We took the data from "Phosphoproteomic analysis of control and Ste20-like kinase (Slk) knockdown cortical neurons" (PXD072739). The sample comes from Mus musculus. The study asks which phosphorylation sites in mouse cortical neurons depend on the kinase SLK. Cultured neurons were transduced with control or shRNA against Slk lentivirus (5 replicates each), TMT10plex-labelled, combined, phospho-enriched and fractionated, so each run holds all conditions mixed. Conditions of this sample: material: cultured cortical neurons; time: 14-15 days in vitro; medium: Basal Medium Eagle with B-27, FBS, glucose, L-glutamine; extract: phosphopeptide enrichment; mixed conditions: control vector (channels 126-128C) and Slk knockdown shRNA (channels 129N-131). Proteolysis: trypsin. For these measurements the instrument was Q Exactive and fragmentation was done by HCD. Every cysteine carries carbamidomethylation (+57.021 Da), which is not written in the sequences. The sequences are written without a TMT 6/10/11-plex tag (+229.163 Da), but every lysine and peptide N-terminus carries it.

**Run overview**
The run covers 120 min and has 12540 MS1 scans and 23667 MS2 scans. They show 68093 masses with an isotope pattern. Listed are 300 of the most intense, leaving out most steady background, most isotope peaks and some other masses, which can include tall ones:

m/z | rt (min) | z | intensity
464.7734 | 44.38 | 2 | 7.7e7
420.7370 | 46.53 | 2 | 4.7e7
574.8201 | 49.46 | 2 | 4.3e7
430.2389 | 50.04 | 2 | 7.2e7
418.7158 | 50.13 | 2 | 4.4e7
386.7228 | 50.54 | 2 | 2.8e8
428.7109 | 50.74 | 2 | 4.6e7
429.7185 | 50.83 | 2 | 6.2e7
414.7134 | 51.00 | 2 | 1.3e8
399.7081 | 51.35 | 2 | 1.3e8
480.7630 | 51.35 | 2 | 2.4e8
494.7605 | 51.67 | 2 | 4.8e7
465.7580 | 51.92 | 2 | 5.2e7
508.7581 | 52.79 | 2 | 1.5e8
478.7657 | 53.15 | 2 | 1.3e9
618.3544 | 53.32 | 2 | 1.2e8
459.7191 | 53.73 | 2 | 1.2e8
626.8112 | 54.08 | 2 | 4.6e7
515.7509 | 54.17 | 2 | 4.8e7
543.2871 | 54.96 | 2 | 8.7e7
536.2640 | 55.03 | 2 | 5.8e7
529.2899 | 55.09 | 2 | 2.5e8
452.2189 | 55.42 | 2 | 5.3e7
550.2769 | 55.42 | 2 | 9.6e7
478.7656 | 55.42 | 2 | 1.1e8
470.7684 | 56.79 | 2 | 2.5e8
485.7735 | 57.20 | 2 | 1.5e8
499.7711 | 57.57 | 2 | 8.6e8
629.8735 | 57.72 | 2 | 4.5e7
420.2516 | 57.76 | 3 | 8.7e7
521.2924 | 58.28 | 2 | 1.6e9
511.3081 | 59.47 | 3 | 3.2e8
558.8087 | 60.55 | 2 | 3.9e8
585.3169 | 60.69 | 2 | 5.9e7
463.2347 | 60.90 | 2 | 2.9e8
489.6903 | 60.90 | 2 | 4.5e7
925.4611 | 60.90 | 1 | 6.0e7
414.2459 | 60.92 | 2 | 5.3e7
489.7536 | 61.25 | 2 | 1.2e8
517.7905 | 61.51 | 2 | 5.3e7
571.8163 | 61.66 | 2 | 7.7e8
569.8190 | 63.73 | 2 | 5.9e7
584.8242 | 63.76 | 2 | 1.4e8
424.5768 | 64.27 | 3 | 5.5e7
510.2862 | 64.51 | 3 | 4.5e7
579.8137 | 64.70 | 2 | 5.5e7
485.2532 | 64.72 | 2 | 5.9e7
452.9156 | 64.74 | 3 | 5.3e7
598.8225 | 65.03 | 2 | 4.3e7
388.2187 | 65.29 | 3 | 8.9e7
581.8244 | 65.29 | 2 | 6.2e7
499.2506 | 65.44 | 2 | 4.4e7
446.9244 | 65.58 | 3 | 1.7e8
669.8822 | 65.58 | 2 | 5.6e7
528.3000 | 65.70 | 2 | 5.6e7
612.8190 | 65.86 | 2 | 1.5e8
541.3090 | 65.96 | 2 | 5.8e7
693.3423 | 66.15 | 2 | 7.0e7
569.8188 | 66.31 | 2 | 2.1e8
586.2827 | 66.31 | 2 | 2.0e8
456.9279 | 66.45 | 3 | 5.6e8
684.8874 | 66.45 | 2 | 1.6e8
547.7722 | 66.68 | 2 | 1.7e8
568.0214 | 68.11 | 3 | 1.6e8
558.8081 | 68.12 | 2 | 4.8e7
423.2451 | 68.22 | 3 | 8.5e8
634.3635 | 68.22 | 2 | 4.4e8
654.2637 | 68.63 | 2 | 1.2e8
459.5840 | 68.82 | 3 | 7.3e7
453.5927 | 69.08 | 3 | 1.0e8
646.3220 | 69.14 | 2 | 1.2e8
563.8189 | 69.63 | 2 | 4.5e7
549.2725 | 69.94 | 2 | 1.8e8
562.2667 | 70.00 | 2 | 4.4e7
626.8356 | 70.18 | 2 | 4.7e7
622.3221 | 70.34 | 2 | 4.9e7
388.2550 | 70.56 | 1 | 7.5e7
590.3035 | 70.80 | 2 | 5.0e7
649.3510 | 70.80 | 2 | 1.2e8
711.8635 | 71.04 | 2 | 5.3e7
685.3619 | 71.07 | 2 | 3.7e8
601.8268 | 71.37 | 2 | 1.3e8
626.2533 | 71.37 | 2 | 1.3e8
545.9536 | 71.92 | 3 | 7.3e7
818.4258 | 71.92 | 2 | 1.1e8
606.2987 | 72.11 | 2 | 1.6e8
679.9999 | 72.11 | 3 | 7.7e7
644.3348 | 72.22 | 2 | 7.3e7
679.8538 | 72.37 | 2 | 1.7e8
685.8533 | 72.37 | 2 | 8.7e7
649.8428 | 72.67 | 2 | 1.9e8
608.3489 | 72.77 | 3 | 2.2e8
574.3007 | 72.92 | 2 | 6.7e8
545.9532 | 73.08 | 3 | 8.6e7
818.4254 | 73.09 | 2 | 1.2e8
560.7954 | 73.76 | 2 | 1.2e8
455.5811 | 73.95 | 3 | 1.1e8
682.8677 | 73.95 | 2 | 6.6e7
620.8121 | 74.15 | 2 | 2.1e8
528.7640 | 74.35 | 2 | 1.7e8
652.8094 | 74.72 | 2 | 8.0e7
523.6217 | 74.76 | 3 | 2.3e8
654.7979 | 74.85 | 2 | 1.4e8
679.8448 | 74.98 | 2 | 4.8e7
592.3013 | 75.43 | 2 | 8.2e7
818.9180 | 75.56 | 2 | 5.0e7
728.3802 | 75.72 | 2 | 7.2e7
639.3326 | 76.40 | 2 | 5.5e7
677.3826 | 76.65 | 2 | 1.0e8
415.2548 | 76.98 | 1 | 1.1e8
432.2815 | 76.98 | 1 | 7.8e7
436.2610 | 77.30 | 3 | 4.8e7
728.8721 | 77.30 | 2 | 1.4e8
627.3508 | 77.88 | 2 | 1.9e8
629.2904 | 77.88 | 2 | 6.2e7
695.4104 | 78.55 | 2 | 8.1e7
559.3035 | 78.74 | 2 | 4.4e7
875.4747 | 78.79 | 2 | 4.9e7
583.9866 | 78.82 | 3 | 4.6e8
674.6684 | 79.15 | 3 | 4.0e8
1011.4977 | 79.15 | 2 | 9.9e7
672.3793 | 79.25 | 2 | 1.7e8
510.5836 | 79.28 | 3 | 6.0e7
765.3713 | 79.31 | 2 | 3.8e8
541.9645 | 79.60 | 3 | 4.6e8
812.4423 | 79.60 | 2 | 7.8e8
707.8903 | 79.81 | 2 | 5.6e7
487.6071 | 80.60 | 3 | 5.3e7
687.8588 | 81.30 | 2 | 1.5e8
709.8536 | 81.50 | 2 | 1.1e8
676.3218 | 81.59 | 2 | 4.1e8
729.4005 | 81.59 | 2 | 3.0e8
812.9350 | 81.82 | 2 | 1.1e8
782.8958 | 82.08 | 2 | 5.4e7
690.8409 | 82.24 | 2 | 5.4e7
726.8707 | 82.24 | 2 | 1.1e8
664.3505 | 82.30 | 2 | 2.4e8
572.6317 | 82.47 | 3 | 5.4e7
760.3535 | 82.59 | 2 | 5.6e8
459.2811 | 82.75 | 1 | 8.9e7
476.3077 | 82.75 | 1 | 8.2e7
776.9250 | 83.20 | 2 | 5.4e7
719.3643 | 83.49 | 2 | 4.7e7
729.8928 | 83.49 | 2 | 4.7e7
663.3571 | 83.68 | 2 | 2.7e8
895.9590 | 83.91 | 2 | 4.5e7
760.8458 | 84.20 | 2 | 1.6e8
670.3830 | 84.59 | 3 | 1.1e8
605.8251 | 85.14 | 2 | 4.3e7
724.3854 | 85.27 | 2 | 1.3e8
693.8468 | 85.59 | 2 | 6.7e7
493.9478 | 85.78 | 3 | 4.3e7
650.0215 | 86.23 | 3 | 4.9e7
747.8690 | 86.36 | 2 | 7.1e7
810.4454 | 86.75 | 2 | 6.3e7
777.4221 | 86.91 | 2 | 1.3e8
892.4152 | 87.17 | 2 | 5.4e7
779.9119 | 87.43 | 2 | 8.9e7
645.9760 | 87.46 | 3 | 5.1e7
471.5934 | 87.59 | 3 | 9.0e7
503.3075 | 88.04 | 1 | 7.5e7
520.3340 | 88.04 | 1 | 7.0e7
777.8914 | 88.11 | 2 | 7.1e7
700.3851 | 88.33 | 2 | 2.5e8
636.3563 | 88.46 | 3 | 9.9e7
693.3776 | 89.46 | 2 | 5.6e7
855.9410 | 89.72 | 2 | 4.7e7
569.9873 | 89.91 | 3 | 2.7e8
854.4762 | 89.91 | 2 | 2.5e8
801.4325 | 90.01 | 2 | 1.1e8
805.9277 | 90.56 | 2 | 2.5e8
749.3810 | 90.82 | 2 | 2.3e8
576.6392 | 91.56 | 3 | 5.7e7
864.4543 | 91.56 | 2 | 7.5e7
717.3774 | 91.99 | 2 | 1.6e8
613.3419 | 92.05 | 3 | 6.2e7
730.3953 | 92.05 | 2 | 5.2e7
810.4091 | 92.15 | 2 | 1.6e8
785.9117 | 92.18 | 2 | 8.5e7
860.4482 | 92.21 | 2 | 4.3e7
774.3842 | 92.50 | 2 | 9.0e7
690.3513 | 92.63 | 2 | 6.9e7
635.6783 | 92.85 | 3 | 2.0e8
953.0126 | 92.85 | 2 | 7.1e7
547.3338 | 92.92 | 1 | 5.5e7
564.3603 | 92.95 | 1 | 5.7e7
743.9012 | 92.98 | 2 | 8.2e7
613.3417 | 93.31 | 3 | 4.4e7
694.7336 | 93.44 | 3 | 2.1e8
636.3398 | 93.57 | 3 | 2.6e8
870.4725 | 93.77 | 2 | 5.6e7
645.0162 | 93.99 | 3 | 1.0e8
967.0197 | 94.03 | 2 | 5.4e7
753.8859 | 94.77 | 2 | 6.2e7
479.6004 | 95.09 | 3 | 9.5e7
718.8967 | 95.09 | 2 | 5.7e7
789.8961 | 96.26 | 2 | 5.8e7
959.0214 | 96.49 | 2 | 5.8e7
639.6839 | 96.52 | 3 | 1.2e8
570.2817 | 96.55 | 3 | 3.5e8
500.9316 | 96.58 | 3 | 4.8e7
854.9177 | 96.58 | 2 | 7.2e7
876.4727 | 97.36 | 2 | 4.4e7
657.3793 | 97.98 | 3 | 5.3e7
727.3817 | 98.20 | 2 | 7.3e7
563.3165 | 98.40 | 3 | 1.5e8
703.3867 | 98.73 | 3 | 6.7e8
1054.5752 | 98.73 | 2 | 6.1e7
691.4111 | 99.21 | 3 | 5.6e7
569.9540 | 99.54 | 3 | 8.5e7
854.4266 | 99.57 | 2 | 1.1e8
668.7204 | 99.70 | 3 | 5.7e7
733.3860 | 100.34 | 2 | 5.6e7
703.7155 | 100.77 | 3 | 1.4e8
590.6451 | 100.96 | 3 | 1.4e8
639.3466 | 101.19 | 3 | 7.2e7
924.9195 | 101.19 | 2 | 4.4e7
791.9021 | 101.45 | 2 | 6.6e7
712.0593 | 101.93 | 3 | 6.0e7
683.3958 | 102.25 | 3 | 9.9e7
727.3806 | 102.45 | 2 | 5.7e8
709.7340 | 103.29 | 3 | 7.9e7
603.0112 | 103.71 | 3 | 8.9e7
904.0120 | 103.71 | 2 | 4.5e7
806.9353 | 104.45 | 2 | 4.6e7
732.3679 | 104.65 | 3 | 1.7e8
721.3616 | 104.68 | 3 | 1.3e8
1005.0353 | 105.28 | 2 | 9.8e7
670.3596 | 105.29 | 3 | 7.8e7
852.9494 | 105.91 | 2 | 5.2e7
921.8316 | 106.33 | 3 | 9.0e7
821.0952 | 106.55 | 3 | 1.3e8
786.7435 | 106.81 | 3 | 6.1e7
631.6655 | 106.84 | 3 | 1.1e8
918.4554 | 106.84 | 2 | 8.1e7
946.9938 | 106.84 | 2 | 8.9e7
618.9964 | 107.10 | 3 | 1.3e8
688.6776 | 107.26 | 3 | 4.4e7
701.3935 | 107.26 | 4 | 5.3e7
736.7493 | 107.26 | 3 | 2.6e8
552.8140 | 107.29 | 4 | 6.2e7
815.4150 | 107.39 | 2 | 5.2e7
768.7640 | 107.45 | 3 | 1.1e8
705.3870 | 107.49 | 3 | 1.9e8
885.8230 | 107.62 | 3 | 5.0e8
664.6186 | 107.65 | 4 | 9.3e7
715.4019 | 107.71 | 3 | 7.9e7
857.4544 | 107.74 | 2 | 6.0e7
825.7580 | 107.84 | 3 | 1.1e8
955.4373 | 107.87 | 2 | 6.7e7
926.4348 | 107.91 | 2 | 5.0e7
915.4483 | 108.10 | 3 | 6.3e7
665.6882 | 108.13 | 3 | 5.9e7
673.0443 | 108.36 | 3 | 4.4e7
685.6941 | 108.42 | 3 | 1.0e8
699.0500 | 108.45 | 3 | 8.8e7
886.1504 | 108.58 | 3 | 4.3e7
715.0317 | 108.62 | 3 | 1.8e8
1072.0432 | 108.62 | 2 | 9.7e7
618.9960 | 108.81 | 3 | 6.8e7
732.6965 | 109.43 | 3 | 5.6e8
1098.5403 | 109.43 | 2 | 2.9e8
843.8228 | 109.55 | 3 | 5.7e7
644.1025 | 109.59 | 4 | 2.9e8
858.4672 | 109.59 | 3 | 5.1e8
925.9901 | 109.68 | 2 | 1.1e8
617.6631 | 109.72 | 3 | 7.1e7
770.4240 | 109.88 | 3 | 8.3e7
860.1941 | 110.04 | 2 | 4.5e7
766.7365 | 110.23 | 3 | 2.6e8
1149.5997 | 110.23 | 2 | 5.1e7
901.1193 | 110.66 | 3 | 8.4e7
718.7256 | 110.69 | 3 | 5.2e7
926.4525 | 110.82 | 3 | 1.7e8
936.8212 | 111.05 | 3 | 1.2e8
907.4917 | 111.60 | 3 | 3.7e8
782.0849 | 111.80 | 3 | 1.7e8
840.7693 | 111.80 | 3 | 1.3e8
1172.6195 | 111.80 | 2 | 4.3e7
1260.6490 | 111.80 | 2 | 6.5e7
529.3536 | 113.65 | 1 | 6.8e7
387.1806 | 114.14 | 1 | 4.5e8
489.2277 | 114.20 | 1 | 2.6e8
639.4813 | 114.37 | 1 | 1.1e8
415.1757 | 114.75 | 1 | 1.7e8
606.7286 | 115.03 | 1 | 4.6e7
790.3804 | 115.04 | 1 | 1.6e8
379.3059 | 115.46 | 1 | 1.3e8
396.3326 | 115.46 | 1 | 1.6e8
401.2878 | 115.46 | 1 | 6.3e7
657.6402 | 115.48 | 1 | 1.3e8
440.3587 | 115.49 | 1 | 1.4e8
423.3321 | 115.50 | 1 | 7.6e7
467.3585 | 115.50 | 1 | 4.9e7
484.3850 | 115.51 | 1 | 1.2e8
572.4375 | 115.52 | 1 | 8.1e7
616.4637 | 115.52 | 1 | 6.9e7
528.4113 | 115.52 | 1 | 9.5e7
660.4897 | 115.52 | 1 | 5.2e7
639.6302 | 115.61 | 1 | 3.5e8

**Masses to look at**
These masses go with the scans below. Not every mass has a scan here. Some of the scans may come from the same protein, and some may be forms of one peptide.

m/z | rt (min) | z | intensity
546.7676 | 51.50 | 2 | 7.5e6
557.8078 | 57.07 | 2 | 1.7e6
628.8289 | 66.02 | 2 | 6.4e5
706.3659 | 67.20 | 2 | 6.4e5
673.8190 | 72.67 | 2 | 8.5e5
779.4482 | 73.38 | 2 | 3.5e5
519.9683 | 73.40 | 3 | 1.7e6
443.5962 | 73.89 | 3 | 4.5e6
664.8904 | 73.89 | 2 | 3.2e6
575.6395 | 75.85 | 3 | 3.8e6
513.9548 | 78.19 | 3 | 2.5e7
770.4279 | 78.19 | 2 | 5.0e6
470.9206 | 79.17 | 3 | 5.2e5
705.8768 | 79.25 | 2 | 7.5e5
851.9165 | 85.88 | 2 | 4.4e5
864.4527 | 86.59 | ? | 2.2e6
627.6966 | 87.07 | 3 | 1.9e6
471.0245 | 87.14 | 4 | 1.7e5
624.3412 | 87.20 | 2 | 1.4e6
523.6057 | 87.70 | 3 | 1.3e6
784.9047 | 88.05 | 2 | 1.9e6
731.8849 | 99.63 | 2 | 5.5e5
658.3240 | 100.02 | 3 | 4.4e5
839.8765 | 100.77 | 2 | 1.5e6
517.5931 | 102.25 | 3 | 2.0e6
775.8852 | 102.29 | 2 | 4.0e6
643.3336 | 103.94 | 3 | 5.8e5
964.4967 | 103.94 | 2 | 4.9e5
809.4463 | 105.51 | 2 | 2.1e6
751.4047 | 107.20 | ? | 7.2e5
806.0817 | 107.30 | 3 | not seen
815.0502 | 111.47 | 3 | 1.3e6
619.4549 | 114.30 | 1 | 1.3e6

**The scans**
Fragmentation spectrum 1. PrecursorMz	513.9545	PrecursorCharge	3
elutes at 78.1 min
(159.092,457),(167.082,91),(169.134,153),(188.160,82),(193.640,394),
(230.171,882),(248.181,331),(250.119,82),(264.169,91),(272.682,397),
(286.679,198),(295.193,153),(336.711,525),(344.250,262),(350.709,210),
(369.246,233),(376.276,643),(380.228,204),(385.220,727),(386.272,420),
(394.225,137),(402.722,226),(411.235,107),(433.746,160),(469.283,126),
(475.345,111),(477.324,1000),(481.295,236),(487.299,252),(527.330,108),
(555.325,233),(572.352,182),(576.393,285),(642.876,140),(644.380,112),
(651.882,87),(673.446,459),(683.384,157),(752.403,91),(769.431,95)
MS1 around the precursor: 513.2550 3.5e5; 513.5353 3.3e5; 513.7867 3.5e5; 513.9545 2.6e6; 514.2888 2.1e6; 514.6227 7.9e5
Hits: {"RWQS(+79.97)PVTK": 0.98}
Source protein: Serine/arginine repetitive matrix protein 1 (Srrm1, Q52KI8)
Peak assignments:
mz,ion
159.09,Imm-W
193.64,b1^2
230.17,whole tag
286.68,b2^2
350.71,b3^2
376.28,y1
385.22,b4-98^2
386.27,b1
433.75,b5-98^2
477.32,y2
481.30,prec-98^3
555.33,b2-17
572.35,b2
576.39,y3
673.45,y4
683.38,b3-17
769.43,b4-98

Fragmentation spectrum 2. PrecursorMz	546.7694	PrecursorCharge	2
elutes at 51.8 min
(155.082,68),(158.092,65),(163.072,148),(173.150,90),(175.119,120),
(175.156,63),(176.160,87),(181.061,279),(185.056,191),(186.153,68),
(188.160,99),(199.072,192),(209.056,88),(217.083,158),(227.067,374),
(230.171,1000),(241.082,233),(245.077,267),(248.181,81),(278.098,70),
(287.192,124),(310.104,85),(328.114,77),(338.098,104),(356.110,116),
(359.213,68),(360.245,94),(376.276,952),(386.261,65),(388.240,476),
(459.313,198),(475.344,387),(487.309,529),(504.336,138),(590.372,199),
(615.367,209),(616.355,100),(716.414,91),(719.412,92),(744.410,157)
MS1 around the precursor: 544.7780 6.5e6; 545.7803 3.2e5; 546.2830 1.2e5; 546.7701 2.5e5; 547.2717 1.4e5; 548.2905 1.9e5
Hits: not identified

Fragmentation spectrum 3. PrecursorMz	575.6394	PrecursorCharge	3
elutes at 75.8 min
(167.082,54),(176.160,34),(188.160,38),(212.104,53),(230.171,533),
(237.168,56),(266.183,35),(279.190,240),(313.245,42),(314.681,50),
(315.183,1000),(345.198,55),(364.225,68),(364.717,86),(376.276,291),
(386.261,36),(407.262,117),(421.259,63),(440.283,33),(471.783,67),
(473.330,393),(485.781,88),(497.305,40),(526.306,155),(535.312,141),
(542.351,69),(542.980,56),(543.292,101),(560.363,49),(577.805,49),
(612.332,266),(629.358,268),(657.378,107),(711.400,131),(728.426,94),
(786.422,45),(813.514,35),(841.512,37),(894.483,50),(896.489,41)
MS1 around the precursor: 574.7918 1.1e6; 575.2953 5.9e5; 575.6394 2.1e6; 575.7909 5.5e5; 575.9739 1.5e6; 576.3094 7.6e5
Hits: {"RAGDVLEDS(+79.97)PK": 0.99}
Source protein: Hepatoma-derived growth factor (Hdgf, P51859)
Peak assignments:
mz,ion
230.17,whole tag
237.17,y2^2
315.18,b4^2
364.72,b5^2
376.28,y1
421.26,b6^2
440.28,b2-17
473.33,y2
485.78,b7^2
497.31,b3-17
542.35,y3-98
542.98,prec-98^3
543.29,b8^2
577.81,b9-98^2
612.33,b4-17
629.36,b4
657.38,y4-98
711.40,b5-17
728.43,b5
786.42,y5-98
813.51,a6
841.51,b6

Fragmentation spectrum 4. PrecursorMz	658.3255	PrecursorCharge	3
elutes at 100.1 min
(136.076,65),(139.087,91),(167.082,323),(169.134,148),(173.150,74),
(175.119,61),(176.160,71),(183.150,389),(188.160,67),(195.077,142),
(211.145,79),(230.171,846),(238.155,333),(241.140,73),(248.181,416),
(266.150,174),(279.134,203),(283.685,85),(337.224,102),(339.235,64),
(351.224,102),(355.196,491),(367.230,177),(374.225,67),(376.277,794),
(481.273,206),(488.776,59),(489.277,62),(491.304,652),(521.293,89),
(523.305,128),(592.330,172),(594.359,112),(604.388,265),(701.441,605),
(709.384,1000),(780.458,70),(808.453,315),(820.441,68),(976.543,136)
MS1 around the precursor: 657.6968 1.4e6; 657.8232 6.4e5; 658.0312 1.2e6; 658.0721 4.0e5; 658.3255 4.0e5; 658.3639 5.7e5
Hits: {"DT(+79.97)KT(+79.97)TVDAM(+15.99)K": 0.10, "DT(+79.97)KTT(+79.97)VDAM(+15.99)K": 0.10, "DTKT(+79.97)T(+79.97)VDAM(+15.99)K": 0.05, "another sequence or form": 0.75}
Localization is not certain.
Source protein: Charged multivesicular body protein 5 (Chmp5, Q9D7S9), if the peptide is right
Peak assignments, assuming the first:
mz,ion
230.17,whole tag
355.20,y4^2
376.28,y1
594.36,y3
709.38,y4
808.45,y5

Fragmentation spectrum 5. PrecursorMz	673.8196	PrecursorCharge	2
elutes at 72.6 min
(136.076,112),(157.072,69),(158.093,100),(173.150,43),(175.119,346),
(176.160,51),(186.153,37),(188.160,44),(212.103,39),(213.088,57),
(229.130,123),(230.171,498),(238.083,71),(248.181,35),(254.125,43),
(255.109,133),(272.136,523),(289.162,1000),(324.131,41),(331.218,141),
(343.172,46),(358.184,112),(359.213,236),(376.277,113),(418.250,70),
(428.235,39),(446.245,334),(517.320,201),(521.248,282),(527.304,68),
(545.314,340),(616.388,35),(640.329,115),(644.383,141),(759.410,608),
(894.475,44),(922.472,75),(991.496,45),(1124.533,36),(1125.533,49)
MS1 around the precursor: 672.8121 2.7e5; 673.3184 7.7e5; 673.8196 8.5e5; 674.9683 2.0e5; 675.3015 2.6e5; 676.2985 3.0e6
Hits: no reliable match

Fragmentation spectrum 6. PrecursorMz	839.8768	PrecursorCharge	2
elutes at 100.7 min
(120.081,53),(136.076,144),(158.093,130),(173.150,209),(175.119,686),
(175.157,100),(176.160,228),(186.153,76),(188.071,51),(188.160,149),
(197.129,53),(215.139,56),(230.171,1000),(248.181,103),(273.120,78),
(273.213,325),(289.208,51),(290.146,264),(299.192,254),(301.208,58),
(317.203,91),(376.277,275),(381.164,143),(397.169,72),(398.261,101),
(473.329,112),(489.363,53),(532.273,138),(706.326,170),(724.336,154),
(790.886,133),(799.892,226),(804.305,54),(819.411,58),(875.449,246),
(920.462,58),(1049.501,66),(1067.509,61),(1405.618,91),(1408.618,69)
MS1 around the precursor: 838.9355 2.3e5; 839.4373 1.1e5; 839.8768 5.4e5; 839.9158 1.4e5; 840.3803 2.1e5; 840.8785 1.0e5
Hits: {"S(+79.97)YEDLTELEDR": 0.99}
Source protein: Vacuolar fusion protein MON1 homolog A (Mon1a, Q6PDG8)
Peak assignments:
mz,ion
136.08,Imm-Y
158.09,y1-17
175.12,y1
230.17,whole tag
273.12,y2-17
290.15,y2
397.17,b1
532.27,y4
706.33,b4-98
790.89,prec-98^2
804.31,b4
819.41,b5-98
875.45,y7
920.46,b6-98
1049.50,b7-98

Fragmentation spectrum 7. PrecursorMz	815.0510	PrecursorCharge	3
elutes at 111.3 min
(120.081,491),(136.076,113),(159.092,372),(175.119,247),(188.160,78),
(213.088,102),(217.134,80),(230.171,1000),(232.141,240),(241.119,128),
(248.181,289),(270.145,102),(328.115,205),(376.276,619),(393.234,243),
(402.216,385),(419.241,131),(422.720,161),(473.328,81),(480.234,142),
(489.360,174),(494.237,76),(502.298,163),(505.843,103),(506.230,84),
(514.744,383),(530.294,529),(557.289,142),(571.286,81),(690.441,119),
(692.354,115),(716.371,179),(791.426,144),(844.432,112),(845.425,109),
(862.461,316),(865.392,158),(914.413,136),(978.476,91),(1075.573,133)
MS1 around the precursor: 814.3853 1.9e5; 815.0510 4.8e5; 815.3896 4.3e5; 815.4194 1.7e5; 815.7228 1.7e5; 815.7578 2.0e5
Hits: {"YHWQDS(+79.97)LENVAVCLPFR": 0.90}
Source protein: Protein ZNF365 (Znf365, Q8BG89)
Peak assignments:
mz,ion
120.08,Imm-F
136.08,Imm-Y
159.09,Imm-W
175.12,y1
230.17,whole tag
393.23,b1
402.22,y3-17
419.24,y3
422.72,b4^2
480.23,b5^2
502.30,a2
514.74,b6-98^2
530.29,b2
571.29,b7-98^2
692.35,y5
716.37,b3
791.43,y6
844.43,b4
862.46,y7
1075.57,y9

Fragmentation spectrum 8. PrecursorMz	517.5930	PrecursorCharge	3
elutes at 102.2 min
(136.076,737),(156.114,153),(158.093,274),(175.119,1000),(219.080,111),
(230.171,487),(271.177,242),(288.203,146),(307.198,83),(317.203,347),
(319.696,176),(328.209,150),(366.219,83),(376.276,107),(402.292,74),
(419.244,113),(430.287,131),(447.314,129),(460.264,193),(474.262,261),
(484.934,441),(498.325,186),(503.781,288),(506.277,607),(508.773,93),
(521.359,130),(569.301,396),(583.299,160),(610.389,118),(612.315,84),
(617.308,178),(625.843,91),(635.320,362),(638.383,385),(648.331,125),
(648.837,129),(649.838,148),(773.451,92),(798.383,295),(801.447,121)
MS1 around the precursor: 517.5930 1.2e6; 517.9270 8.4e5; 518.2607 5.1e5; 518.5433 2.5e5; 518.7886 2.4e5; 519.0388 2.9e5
Hits: {"SLS(+79.97)RYESMLR": 0.98}
Source protein: Plexin-A1 (Plxna1, P70206)
Peak assignments:
mz,ion
136.08,Imm-Y
158.09,y1-17
175.12,y1
219.08,int SM
230.17,whole tag
271.18,y2-17
288.20,y2
317.20,b1
328.21,b4-98^2
402.29,a2
419.24,y3
430.29,b2
474.26,b6-98^2
484.93,prec-98^3
506.28,y4
583.30,b8-98^2
617.31,y5-18
635.32,y5
798.38,y6

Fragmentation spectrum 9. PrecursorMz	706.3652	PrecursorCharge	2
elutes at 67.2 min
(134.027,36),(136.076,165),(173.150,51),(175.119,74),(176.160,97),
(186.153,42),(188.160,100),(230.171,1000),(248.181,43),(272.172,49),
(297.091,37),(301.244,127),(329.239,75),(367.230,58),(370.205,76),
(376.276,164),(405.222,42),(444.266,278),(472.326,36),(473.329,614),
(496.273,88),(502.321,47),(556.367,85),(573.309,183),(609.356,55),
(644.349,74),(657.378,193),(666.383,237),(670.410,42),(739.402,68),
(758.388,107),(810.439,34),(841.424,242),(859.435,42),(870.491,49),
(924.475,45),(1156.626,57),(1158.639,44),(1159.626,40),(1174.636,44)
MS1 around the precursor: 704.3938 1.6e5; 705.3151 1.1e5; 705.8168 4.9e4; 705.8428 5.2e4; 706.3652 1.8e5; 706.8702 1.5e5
Hits: {"VDEANT(+79.97)PK": 0.99}
Source protein: Kinase suppressor of Ras 2 (Ksr2, Q3UVC0)
Peak assignments:
mz,ion
230.17,whole tag
301.24,a1
329.24,b1
376.28,y1
444.27,b2
473.33,y2
556.37,y3-98
573.31,b3
644.35,b4
657.38,prec-98^2
670.41,y4-98
758.39,b5
841.42,b6-98
870.49,y6-98

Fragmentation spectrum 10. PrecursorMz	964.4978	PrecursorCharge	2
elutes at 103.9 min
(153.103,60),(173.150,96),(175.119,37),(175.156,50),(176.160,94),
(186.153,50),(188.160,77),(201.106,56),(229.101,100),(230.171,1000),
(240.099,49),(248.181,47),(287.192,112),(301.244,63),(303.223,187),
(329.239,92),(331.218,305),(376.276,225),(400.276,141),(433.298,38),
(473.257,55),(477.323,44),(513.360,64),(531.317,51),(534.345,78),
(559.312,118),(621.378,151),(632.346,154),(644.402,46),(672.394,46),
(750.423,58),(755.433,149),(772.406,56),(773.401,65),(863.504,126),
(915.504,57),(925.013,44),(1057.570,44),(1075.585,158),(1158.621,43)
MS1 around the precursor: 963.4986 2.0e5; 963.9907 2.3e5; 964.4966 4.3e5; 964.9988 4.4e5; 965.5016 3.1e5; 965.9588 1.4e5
Hits: {"TPMIT(+79.97)PDLESGTK": 0.99}
Source protein: Plexin-A1 (Plxna1, P70206)
Peak assignments:
mz,ion
201.11,int PM-28
229.10,int PM
230.17,whole tag
303.22,a1
331.22,b1
376.28,y1
400.28,a2
477.32,y2
531.32,a3
534.35,y3
559.31,b3
621.38,y4
644.40,a4
672.39,b4
750.42,y5
755.43,b5-98
863.50,y6
915.50,prec-98^2
1057.57,y8-18
1075.59,y8
1158.62,y9-98

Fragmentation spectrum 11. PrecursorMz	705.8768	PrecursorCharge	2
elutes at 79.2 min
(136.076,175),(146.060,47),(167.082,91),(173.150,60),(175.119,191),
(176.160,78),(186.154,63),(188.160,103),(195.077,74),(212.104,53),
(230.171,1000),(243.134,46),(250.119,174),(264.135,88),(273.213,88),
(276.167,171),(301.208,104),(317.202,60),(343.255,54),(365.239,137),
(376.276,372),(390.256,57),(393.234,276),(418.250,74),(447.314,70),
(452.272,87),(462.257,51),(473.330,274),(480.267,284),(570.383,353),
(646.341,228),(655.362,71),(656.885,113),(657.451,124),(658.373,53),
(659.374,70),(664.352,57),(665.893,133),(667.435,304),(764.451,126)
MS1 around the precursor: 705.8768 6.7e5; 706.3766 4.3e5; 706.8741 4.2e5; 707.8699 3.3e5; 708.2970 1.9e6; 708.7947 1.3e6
Hits: {"YSPS(+79.97)PPPK": 0.98}
Source protein: Serine/arginine repetitive matrix protein 1 (Srrm1, Q52KI8)
Peak assignments:
mz,ion
136.08,Imm-Y
230.17,whole tag
365.24,a1
376.28,y1
393.23,b1
452.27,a2
462.26,b2-18
473.33,y2
480.27,b2
570.38,y3
646.34,b4-98
656.89,prec-98^2
667.44,y4

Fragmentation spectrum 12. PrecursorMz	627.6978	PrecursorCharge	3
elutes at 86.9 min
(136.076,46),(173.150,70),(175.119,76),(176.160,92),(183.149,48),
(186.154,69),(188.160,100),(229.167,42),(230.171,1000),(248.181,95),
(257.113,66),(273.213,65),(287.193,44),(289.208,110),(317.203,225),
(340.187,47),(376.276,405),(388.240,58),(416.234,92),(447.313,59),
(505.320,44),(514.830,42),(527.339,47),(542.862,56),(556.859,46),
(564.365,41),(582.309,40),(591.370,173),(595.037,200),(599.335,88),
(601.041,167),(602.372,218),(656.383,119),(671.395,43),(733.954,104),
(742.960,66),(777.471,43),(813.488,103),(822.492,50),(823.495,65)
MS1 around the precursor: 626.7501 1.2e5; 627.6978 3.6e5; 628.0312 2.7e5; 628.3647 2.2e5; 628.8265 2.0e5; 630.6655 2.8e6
Hits: {"SPIEVKS(+79.97)PEK": 0.99}
Source protein: Neurofilament heavy polypeptide (Nefh, P19246)
Peak assignments:
mz,ion
230.17,whole tag
289.21,a1
317.20,b1
340.19,int PIE
376.28,y1
505.32,y2
514.83,y5-98^2
527.34,b3
556.86,b6^2
564.37,y6-98^2
591.37,b7-98^2
595.04,prec-98^3
602.37,y3
656.38,b4
671.40,y4-98
733.95,y9-98^2

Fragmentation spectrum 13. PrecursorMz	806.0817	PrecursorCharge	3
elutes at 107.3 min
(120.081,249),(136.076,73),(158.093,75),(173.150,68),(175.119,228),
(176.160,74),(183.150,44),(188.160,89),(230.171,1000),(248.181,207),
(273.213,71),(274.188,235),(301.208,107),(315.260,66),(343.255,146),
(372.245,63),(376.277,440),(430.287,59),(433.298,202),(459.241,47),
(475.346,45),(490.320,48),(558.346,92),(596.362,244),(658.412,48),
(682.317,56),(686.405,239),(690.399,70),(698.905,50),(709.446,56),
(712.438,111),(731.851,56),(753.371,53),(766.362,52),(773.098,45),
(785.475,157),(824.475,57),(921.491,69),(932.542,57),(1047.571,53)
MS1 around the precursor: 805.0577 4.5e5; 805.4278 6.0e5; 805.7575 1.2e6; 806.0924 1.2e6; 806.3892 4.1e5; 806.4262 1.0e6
Hits: {"ISQQVFDGNNMEDIYGK": 0.99}
Source protein: Mannose-6-phosphate isomerase (Mpi, Q924M7)
Peak assignments:
mz,ion
120.08,Imm-F
136.08,Imm-Y
230.17,whole tag
315.26,a1
343.26,b1
376.28,y1
430.29,b2
433.30,y2
558.35,b3
596.36,y3
658.41,a4
686.41,b4
709.45,y4
785.48,b5
824.48,y5
932.54,b6
1047.57,b7

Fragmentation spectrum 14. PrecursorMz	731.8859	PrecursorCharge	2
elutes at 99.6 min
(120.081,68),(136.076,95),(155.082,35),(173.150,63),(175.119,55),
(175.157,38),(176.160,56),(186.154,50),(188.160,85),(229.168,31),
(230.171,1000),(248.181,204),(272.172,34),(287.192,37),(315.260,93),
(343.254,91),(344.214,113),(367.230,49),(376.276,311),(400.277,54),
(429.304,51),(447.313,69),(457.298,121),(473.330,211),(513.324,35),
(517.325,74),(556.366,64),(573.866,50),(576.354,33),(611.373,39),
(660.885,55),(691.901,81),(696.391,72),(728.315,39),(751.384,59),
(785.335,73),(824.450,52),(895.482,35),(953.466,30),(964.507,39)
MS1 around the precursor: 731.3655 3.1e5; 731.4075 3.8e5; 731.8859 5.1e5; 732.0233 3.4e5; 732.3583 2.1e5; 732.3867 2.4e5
Hits: {"ITS(+79.97)FEEAK": 0.60, "IT(+79.97)SFEEAK": 0.35}
Localization is not certain.
Source protein: Protein phosphatase 3 catalytic subunit alpha (Ppp3ca, P63328)
Peak assignments, assuming the first:
mz,ion
120.08,Imm-F
230.17,whole tag
315.26,a1
343.25,b1
376.28,y1
429.30,y2-18
447.31,y2
513.32,b3-98
576.35,y3

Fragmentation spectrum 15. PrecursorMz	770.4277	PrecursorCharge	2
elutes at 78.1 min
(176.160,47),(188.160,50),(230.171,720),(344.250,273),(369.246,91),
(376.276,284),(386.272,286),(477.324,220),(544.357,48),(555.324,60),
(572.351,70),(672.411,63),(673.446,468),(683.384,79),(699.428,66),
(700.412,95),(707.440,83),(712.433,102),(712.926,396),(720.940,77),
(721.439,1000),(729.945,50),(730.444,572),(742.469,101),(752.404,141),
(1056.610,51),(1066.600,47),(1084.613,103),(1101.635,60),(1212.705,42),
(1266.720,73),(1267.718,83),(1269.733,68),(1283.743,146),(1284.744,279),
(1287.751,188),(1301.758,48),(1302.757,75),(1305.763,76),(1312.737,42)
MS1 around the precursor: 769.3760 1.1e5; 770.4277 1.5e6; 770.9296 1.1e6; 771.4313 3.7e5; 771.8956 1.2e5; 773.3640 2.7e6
The same neutral mass as scan 1, at another charge and at about the same time. Shared peaks include scan 1's b1, b2, y1, y2 and y4.
Hits: {"RWQS(+79.97)PVTK": 0.99}
Source protein: Serine/arginine repetitive matrix protein 1 (Srrm1, Q52KI8)
Peak assignments:
mz,ion
230.17,whole tag
376.28,y1
386.27,b1
477.32,y2
544.36,a2
555.32,b2-17
572.35,b2
672.41,a3
673.45,y4
683.38,b3-17
700.41,b3
721.44,prec-98^2
742.47,y5-98
1056.61,y7-98
1066.60,b7-98

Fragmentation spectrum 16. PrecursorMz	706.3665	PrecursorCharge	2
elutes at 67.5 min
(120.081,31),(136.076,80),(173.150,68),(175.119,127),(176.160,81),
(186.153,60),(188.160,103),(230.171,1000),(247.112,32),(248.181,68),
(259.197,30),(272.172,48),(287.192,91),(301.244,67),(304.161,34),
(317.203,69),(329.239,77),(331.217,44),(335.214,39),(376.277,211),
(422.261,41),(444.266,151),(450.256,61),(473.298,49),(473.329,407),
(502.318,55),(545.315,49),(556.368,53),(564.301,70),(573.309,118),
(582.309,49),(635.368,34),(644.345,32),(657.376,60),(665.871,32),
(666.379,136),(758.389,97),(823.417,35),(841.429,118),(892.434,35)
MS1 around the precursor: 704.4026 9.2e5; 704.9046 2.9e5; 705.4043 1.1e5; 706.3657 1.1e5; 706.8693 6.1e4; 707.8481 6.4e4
The same precursor as scan 9 and at about the same time. The peaks in common include that scan's b1, b2, b3, b4, b5, y1 and y2.
Hits: {"VDEANT(+79.97)PK": 0.99}
Source protein: Kinase suppressor of Ras 2 (Ksr2, Q3UVC0)
Peak assignments:
mz,ion
230.17,whole tag
301.24,a1
329.24,b1
376.28,y1
444.27,b2
473.33,y2
545.32,a3
556.37,y3-98
573.31,b3
644.35,b4
657.38,prec-98^2
758.39,b5
841.43,b6-98

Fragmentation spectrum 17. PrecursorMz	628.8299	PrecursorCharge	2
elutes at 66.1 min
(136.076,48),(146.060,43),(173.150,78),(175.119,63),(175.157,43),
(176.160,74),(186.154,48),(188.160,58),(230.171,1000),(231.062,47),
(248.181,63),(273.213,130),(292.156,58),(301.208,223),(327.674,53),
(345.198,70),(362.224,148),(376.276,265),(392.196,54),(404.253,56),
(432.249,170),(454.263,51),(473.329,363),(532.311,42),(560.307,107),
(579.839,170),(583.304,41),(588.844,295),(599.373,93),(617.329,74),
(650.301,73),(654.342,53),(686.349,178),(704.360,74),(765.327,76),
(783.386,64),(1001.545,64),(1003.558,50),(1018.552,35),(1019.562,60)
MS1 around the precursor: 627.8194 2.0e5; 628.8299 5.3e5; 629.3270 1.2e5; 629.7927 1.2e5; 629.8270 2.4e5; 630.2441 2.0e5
Hits: {"AMQGS(+79.97)PK": 0.99}
Source protein: Homeobox protein ARX (Arx, O35085)
Peak assignments:
mz,ion
230.17,whole tag
273.21,a1
301.21,b1
376.28,y1
404.25,a2
432.25,b2
473.33,y2
532.31,a3
560.31,b3
579.84,prec-98^2
599.37,y4-98
617.33,b4
686.35,b5-98

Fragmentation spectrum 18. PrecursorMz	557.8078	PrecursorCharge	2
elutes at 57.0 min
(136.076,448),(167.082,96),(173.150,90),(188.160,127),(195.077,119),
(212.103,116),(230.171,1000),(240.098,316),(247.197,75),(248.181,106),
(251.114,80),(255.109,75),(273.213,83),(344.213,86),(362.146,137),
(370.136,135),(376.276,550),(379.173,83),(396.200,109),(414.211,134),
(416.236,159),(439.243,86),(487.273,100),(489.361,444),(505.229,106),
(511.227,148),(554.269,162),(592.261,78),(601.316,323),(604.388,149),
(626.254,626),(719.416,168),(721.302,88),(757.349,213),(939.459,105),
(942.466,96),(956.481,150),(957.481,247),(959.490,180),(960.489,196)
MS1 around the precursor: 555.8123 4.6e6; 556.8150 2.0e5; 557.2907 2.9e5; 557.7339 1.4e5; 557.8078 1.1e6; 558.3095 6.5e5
Hits: unassigned

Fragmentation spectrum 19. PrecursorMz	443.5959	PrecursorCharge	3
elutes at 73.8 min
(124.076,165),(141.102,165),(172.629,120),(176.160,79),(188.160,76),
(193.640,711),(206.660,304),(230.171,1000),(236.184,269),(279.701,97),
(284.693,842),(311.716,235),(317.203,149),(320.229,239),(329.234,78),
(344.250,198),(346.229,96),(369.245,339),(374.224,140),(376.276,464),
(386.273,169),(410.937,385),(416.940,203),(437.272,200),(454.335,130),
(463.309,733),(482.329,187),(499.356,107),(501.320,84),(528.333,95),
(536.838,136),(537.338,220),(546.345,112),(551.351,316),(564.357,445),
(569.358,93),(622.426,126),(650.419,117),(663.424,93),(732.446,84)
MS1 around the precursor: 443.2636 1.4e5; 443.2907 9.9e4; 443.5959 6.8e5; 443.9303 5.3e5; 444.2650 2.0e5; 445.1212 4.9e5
Hits: {"RLS(+79.97)VTSK": 0.98}
Source protein: Patched domain-containing protein 1 (ptchd1, Q14B62) (or a close relative)
Peak assignments:
mz,ion
193.64,b1^2
230.17,whole tag
284.69,b3-98^2
376.28,y1
386.27,b1
410.94,prec-98^3
463.31,y2
482.33,b2-17
499.36,b2
546.35,y3-18
564.36,y3
663.42,y4
732.45,y5-98

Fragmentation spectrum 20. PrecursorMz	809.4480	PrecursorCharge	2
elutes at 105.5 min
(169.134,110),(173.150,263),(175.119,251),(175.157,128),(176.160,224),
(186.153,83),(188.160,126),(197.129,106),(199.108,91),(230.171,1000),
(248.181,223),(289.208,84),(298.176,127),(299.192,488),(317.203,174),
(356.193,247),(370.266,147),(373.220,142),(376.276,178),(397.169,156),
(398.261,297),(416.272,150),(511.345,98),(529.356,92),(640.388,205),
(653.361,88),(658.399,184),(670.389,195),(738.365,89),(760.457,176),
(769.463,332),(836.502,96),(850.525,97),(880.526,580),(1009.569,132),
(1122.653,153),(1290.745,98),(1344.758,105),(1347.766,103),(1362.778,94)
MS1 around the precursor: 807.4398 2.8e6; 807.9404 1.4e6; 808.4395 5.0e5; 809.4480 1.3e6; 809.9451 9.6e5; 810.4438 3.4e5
Hits: {"S(+79.97)VIEPLPVTPTR": 0.99}
Source protein: Serine/threonine-protein kinase PAK 1 (Pak1, O88643)
Peak assignments:
mz,ion
175.12,y1
230.17,whole tag
298.18,int PVT
356.19,y3-17
373.22,y3
397.17,b1
398.26,b2-98
511.35,b3-98
640.39,b4-98
653.36,y6-17
670.39,y6
738.37,b4
760.46,prec-98^2
850.53,b6-98
880.53,y8
1009.57,y9
1122.65,y10

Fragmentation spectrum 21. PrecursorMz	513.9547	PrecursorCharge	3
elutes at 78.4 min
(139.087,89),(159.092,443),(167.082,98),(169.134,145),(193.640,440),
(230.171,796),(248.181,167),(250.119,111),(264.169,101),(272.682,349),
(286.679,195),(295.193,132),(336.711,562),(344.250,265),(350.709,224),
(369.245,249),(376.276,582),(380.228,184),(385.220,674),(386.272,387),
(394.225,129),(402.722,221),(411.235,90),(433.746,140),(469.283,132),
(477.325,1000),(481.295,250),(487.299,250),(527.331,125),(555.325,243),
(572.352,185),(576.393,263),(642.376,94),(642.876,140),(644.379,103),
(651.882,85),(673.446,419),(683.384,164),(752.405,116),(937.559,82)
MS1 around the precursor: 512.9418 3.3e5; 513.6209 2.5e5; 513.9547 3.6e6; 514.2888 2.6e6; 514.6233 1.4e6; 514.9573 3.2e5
The same precursor as scan 1 and at about the same time. The peaks in common include scan 1's b1^2, b2, b2^2, b3^2, y1, y2, y3 and y4.
Hits: {"RWQS(+79.97)PVTK": 0.98}
Source protein: Serine/arginine repetitive matrix protein 1 (Srrm1, Q52KI8)
Peak assignments:
mz,ion
159.09,Imm-W
193.64,b1^2
230.17,whole tag
286.68,b2^2
350.71,b3^2
376.28,y1
385.22,b4-98^2
386.27,b1
433.75,b5-98^2
477.33,y2
481.30,prec-98^3
555.33,b2-17
572.35,b2
576.39,y3
673.45,y4
683.38,b3-17

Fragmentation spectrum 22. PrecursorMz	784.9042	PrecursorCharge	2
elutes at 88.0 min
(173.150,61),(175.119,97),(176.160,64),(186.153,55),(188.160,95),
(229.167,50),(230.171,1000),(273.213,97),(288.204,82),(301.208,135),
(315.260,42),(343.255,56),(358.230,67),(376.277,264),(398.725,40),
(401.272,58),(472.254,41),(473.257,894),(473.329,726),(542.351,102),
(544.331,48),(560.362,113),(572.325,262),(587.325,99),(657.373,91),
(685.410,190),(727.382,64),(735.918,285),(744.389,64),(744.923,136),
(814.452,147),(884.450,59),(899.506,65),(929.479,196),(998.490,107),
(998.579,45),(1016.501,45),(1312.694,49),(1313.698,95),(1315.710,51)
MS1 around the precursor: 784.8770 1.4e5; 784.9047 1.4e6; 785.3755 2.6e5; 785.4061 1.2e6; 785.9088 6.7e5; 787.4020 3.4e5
Against scan 3, this peptide measures about 156.10 Da lighter. The peaks in common include that scan's y1 and y2. Moved by the same mass: scan 3's b4 to 473.26 (b3 here), b5 to 572.33 (b4 here), b6 to 685.41 (b5 here).
Hits: {"AGDVLEDS(+79.97)PK": 0.99}
Source protein: Hepatoma-derived growth factor (Hdgf, P51859)
Peak assignments:
mz,ion
230.17,whole tag
273.21,a1
301.21,b1
358.23,b2
376.28,y1
473.26,b3
473.33,y2
542.35,y3-98
544.33,a4
572.33,b4
657.37,y4-98
685.41,b5
735.92,prec-98^2
814.45,b6
899.51,y6-98
929.48,b7
998.58,y7-98

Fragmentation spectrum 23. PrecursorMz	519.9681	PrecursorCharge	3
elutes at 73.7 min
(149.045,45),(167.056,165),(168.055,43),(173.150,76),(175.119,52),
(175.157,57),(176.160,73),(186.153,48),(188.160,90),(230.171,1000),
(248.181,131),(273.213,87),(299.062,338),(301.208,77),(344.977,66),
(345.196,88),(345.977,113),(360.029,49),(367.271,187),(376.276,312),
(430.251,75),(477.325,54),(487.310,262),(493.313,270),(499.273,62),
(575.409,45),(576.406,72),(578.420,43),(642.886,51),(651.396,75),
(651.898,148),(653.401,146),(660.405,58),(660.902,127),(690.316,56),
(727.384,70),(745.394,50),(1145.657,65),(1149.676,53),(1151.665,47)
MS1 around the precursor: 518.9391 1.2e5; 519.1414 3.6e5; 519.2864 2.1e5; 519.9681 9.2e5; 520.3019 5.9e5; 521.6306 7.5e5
Hits: {"AES(+79.97)IDKK": 0.99}
Source protein: Charged multivesicular body protein 5 (Chmp5, Q9D7S9)
Peak assignments:
mz,ion
230.17,whole tag
273.21,a1
301.21,b1
367.27,y2^2
376.28,y1
430.25,b2
487.31,prec-98^3
499.27,b3-98
727.38,b5-98

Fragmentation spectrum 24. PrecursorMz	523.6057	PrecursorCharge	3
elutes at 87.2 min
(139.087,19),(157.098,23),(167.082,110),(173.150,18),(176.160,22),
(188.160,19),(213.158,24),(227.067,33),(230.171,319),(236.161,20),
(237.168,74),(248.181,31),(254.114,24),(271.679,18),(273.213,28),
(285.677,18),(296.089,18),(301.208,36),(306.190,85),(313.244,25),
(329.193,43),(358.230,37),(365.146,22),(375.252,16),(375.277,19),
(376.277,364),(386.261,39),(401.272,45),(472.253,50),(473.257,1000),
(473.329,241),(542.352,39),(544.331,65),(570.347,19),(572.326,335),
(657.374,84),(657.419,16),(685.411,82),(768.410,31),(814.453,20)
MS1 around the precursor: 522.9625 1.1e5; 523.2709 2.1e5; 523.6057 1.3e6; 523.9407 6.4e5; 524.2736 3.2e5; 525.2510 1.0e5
Same neutral mass as scan 22, in a different charge state. Recurring here: scan 22's b1, b2, b3, b4, b5, b6, y1 and y2.
Hits: {"AGDVLEDS(+79.97)PK": 0.99}
Source protein: Hepatoma-derived growth factor (Hdgf, P51859)
Peak assignments:
mz,ion
230.17,whole tag
237.17,y2^2
271.68,y3-98^2
273.21,a1
301.21,b1
329.19,y4-98^2
358.23,b2
376.28,y1
473.26,b3
473.33,y2
542.35,y3-98
544.33,a4
572.33,b4
657.37,y4-98
657.42,a5
685.41,b5
814.45,b6

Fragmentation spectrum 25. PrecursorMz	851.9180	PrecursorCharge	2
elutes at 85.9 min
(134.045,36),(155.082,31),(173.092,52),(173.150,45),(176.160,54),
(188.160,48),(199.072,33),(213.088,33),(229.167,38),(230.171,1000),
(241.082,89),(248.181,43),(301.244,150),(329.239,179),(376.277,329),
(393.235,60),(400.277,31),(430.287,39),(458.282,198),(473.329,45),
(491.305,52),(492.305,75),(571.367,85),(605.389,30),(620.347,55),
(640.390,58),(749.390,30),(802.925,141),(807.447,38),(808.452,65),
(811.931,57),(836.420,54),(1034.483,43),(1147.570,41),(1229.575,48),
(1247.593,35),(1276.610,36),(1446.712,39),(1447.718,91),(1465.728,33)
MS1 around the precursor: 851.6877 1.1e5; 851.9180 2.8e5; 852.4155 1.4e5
Hits: {"VELS(+79.97)ESEEDK": 0.98}
Source protein: Serine/arginine repetitive matrix protein 1 (Srrm1, Q52KI8)
Peak assignments:
mz,ion
230.17,whole tag
301.24,a1
329.24,b1
376.28,y1
430.29,a2
458.28,b2
491.31,y2
571.37,b3
620.35,y3
640.39,b4-98
749.39,y4
802.93,prec-98^2
836.42,y5
1034.48,y7-98
1147.57,y8-98
1229.58,b9-98
1276.61,y9-98

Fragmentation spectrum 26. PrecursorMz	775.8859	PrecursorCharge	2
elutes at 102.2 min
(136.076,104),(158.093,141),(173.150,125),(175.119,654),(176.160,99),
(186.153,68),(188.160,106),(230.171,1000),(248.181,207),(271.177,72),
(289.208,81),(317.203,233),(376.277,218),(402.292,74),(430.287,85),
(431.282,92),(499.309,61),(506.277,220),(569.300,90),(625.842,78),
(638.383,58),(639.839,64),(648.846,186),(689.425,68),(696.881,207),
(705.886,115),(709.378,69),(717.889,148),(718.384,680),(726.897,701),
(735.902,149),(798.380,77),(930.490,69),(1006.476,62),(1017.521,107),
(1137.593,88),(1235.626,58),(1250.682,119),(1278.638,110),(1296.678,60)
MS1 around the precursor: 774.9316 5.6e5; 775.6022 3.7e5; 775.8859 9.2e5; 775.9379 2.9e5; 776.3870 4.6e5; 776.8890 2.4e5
Same neutral mass as scan 8, in a different charge state and at about the same time. Recurring here: scan 8's b1, b2, y1, y4 and y6.
Hits: {"SLS(+79.97)RYESMLR": 0.99}
Source protein: Plexin-A1 (Plxna1, P70206)
Peak assignments:
mz,ion
136.08,Imm-Y
158.09,y1-17
175.12,y1
230.17,whole tag
271.18,y2-17
289.21,a1
317.20,b1
402.29,a2
430.29,b2
499.31,b3-98
506.28,y4
639.84,b9-98^2
726.90,prec-98^2
798.38,y6

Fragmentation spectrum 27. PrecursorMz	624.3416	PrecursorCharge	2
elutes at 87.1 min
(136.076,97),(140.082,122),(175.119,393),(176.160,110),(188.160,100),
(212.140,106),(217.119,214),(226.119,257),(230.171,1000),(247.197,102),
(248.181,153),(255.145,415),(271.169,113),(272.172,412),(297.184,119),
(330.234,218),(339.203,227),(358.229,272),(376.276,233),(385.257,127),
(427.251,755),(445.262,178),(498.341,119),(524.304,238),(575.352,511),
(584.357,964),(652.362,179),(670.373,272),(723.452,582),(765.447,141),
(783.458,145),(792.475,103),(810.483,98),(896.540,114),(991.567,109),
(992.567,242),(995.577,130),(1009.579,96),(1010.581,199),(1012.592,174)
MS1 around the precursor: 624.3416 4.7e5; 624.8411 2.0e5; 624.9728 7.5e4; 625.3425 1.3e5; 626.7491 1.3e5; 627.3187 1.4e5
Hits: {"QS(+79.97)PQLLPR": 0.99}
Source protein: Metaxin (Mtx3, D3YTP3)
Peak assignments:
mz,ion
175.12,y1
226.12,int PQ
230.17,whole tag
255.15,y2-17
272.17,y2
330.23,a1
339.20,int PQL
358.23,b1
385.26,y3
427.25,b2-98
498.34,y4
524.30,b3-98
575.35,prec-98^2
652.36,b4-98
723.45,y6
765.45,b5-98
792.48,y7-98

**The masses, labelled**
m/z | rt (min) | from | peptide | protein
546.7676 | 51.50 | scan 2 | unassigned | -
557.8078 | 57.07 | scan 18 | unassigned | -
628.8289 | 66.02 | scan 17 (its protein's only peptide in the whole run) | AMQGS(+79.97)PK | Arx (rests on one peptide)
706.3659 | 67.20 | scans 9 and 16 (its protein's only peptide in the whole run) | VDEANT(+79.97)PK | Ksr2 (rests on one peptide)
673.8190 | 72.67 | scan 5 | unassigned | -
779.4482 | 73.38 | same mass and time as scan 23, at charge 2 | AES(+79.97)IDKK | Chmp5
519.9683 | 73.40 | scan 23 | AES(+79.97)IDKK | Chmp5
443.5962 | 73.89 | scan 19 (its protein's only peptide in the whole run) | RLS(+79.97)VTSK | ptchd1 (or a close relative) (rests on one peptide)
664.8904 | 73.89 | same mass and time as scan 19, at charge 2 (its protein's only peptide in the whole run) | RLS(+79.97)VTSK | ptchd1 (or a close relative) (rests on one peptide)
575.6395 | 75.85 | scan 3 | RAGDVLEDS(+79.97)PK | Hdgf
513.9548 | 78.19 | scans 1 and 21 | RWQS(+79.97)PVTK | Srrm1
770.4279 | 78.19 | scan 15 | RWQS(+79.97)PVTK | Srrm1
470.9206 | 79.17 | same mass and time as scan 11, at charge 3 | YSPS(+79.97)PPPK | Srrm1
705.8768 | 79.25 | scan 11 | YSPS(+79.97)PPPK | Srrm1
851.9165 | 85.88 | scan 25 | VELS(+79.97)ESEEDK | Srrm1
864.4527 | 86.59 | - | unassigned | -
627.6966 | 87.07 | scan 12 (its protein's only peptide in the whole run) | SPIEVKS(+79.97)PEK | Nefh (rests on one peptide)
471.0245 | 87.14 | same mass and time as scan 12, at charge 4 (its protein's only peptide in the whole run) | SPIEVKS(+79.97)PEK | Nefh (rests on one peptide)
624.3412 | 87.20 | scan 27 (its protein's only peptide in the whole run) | QS(+79.97)PQLLPR | Mtx3 (rests on one peptide)
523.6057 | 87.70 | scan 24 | AGDVLEDS(+79.97)PK | Hdgf
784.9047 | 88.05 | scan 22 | AGDVLEDS(+79.97)PK | Hdgf
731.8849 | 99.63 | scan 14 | ITS(+79.97)FEEAK (site uncertain) | Ppp3ca
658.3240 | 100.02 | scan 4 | DT(+79.97)KT(+79.97)TVDAM(+15.99)K (only a guess) | Chmp5, if the peptide is right
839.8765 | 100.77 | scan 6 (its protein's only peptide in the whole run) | S(+79.97)YEDLTELEDR | Mon1a (rests on one peptide)
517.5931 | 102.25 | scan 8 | SLS(+79.97)RYESMLR | Plxna1
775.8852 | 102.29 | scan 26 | SLS(+79.97)RYESMLR | Plxna1
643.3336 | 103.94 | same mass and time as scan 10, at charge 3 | TPMIT(+79.97)PDLESGTK | Plxna1
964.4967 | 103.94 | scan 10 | TPMIT(+79.97)PDLESGTK | Plxna1
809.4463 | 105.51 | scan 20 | S(+79.97)VIEPLPVTPTR | Pak1
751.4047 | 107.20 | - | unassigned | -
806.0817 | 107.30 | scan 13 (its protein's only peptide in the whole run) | ISQQVFDGNNMEDIYGK | Mpi (rests on one peptide)
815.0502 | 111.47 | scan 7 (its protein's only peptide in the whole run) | YHWQDS(+79.97)LENVAVCLPFR | Znf365 (rests on one peptide)
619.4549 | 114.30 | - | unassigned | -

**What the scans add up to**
- Scans 1, 11, 15, 21 and 25: 3 peptides of Serine/arginine repetitive matrix protein 1 (Srrm1, Q52KI8). These scans cover residues 458-467, 547-554 and 623-630 of its 946 residues.
- Scans 3, 22 and 24: 2 peptides of Hepatoma-derived growth factor (Hdgf, P51859). These scans cover residues 157-167 of its 237 residues.
- Scans 8, 10 and 26: 2 peptides of Plexin-A1 (Plxna1, P70206). These scans cover residues 1617-1626 and 1638-1650 of its 1894 residues.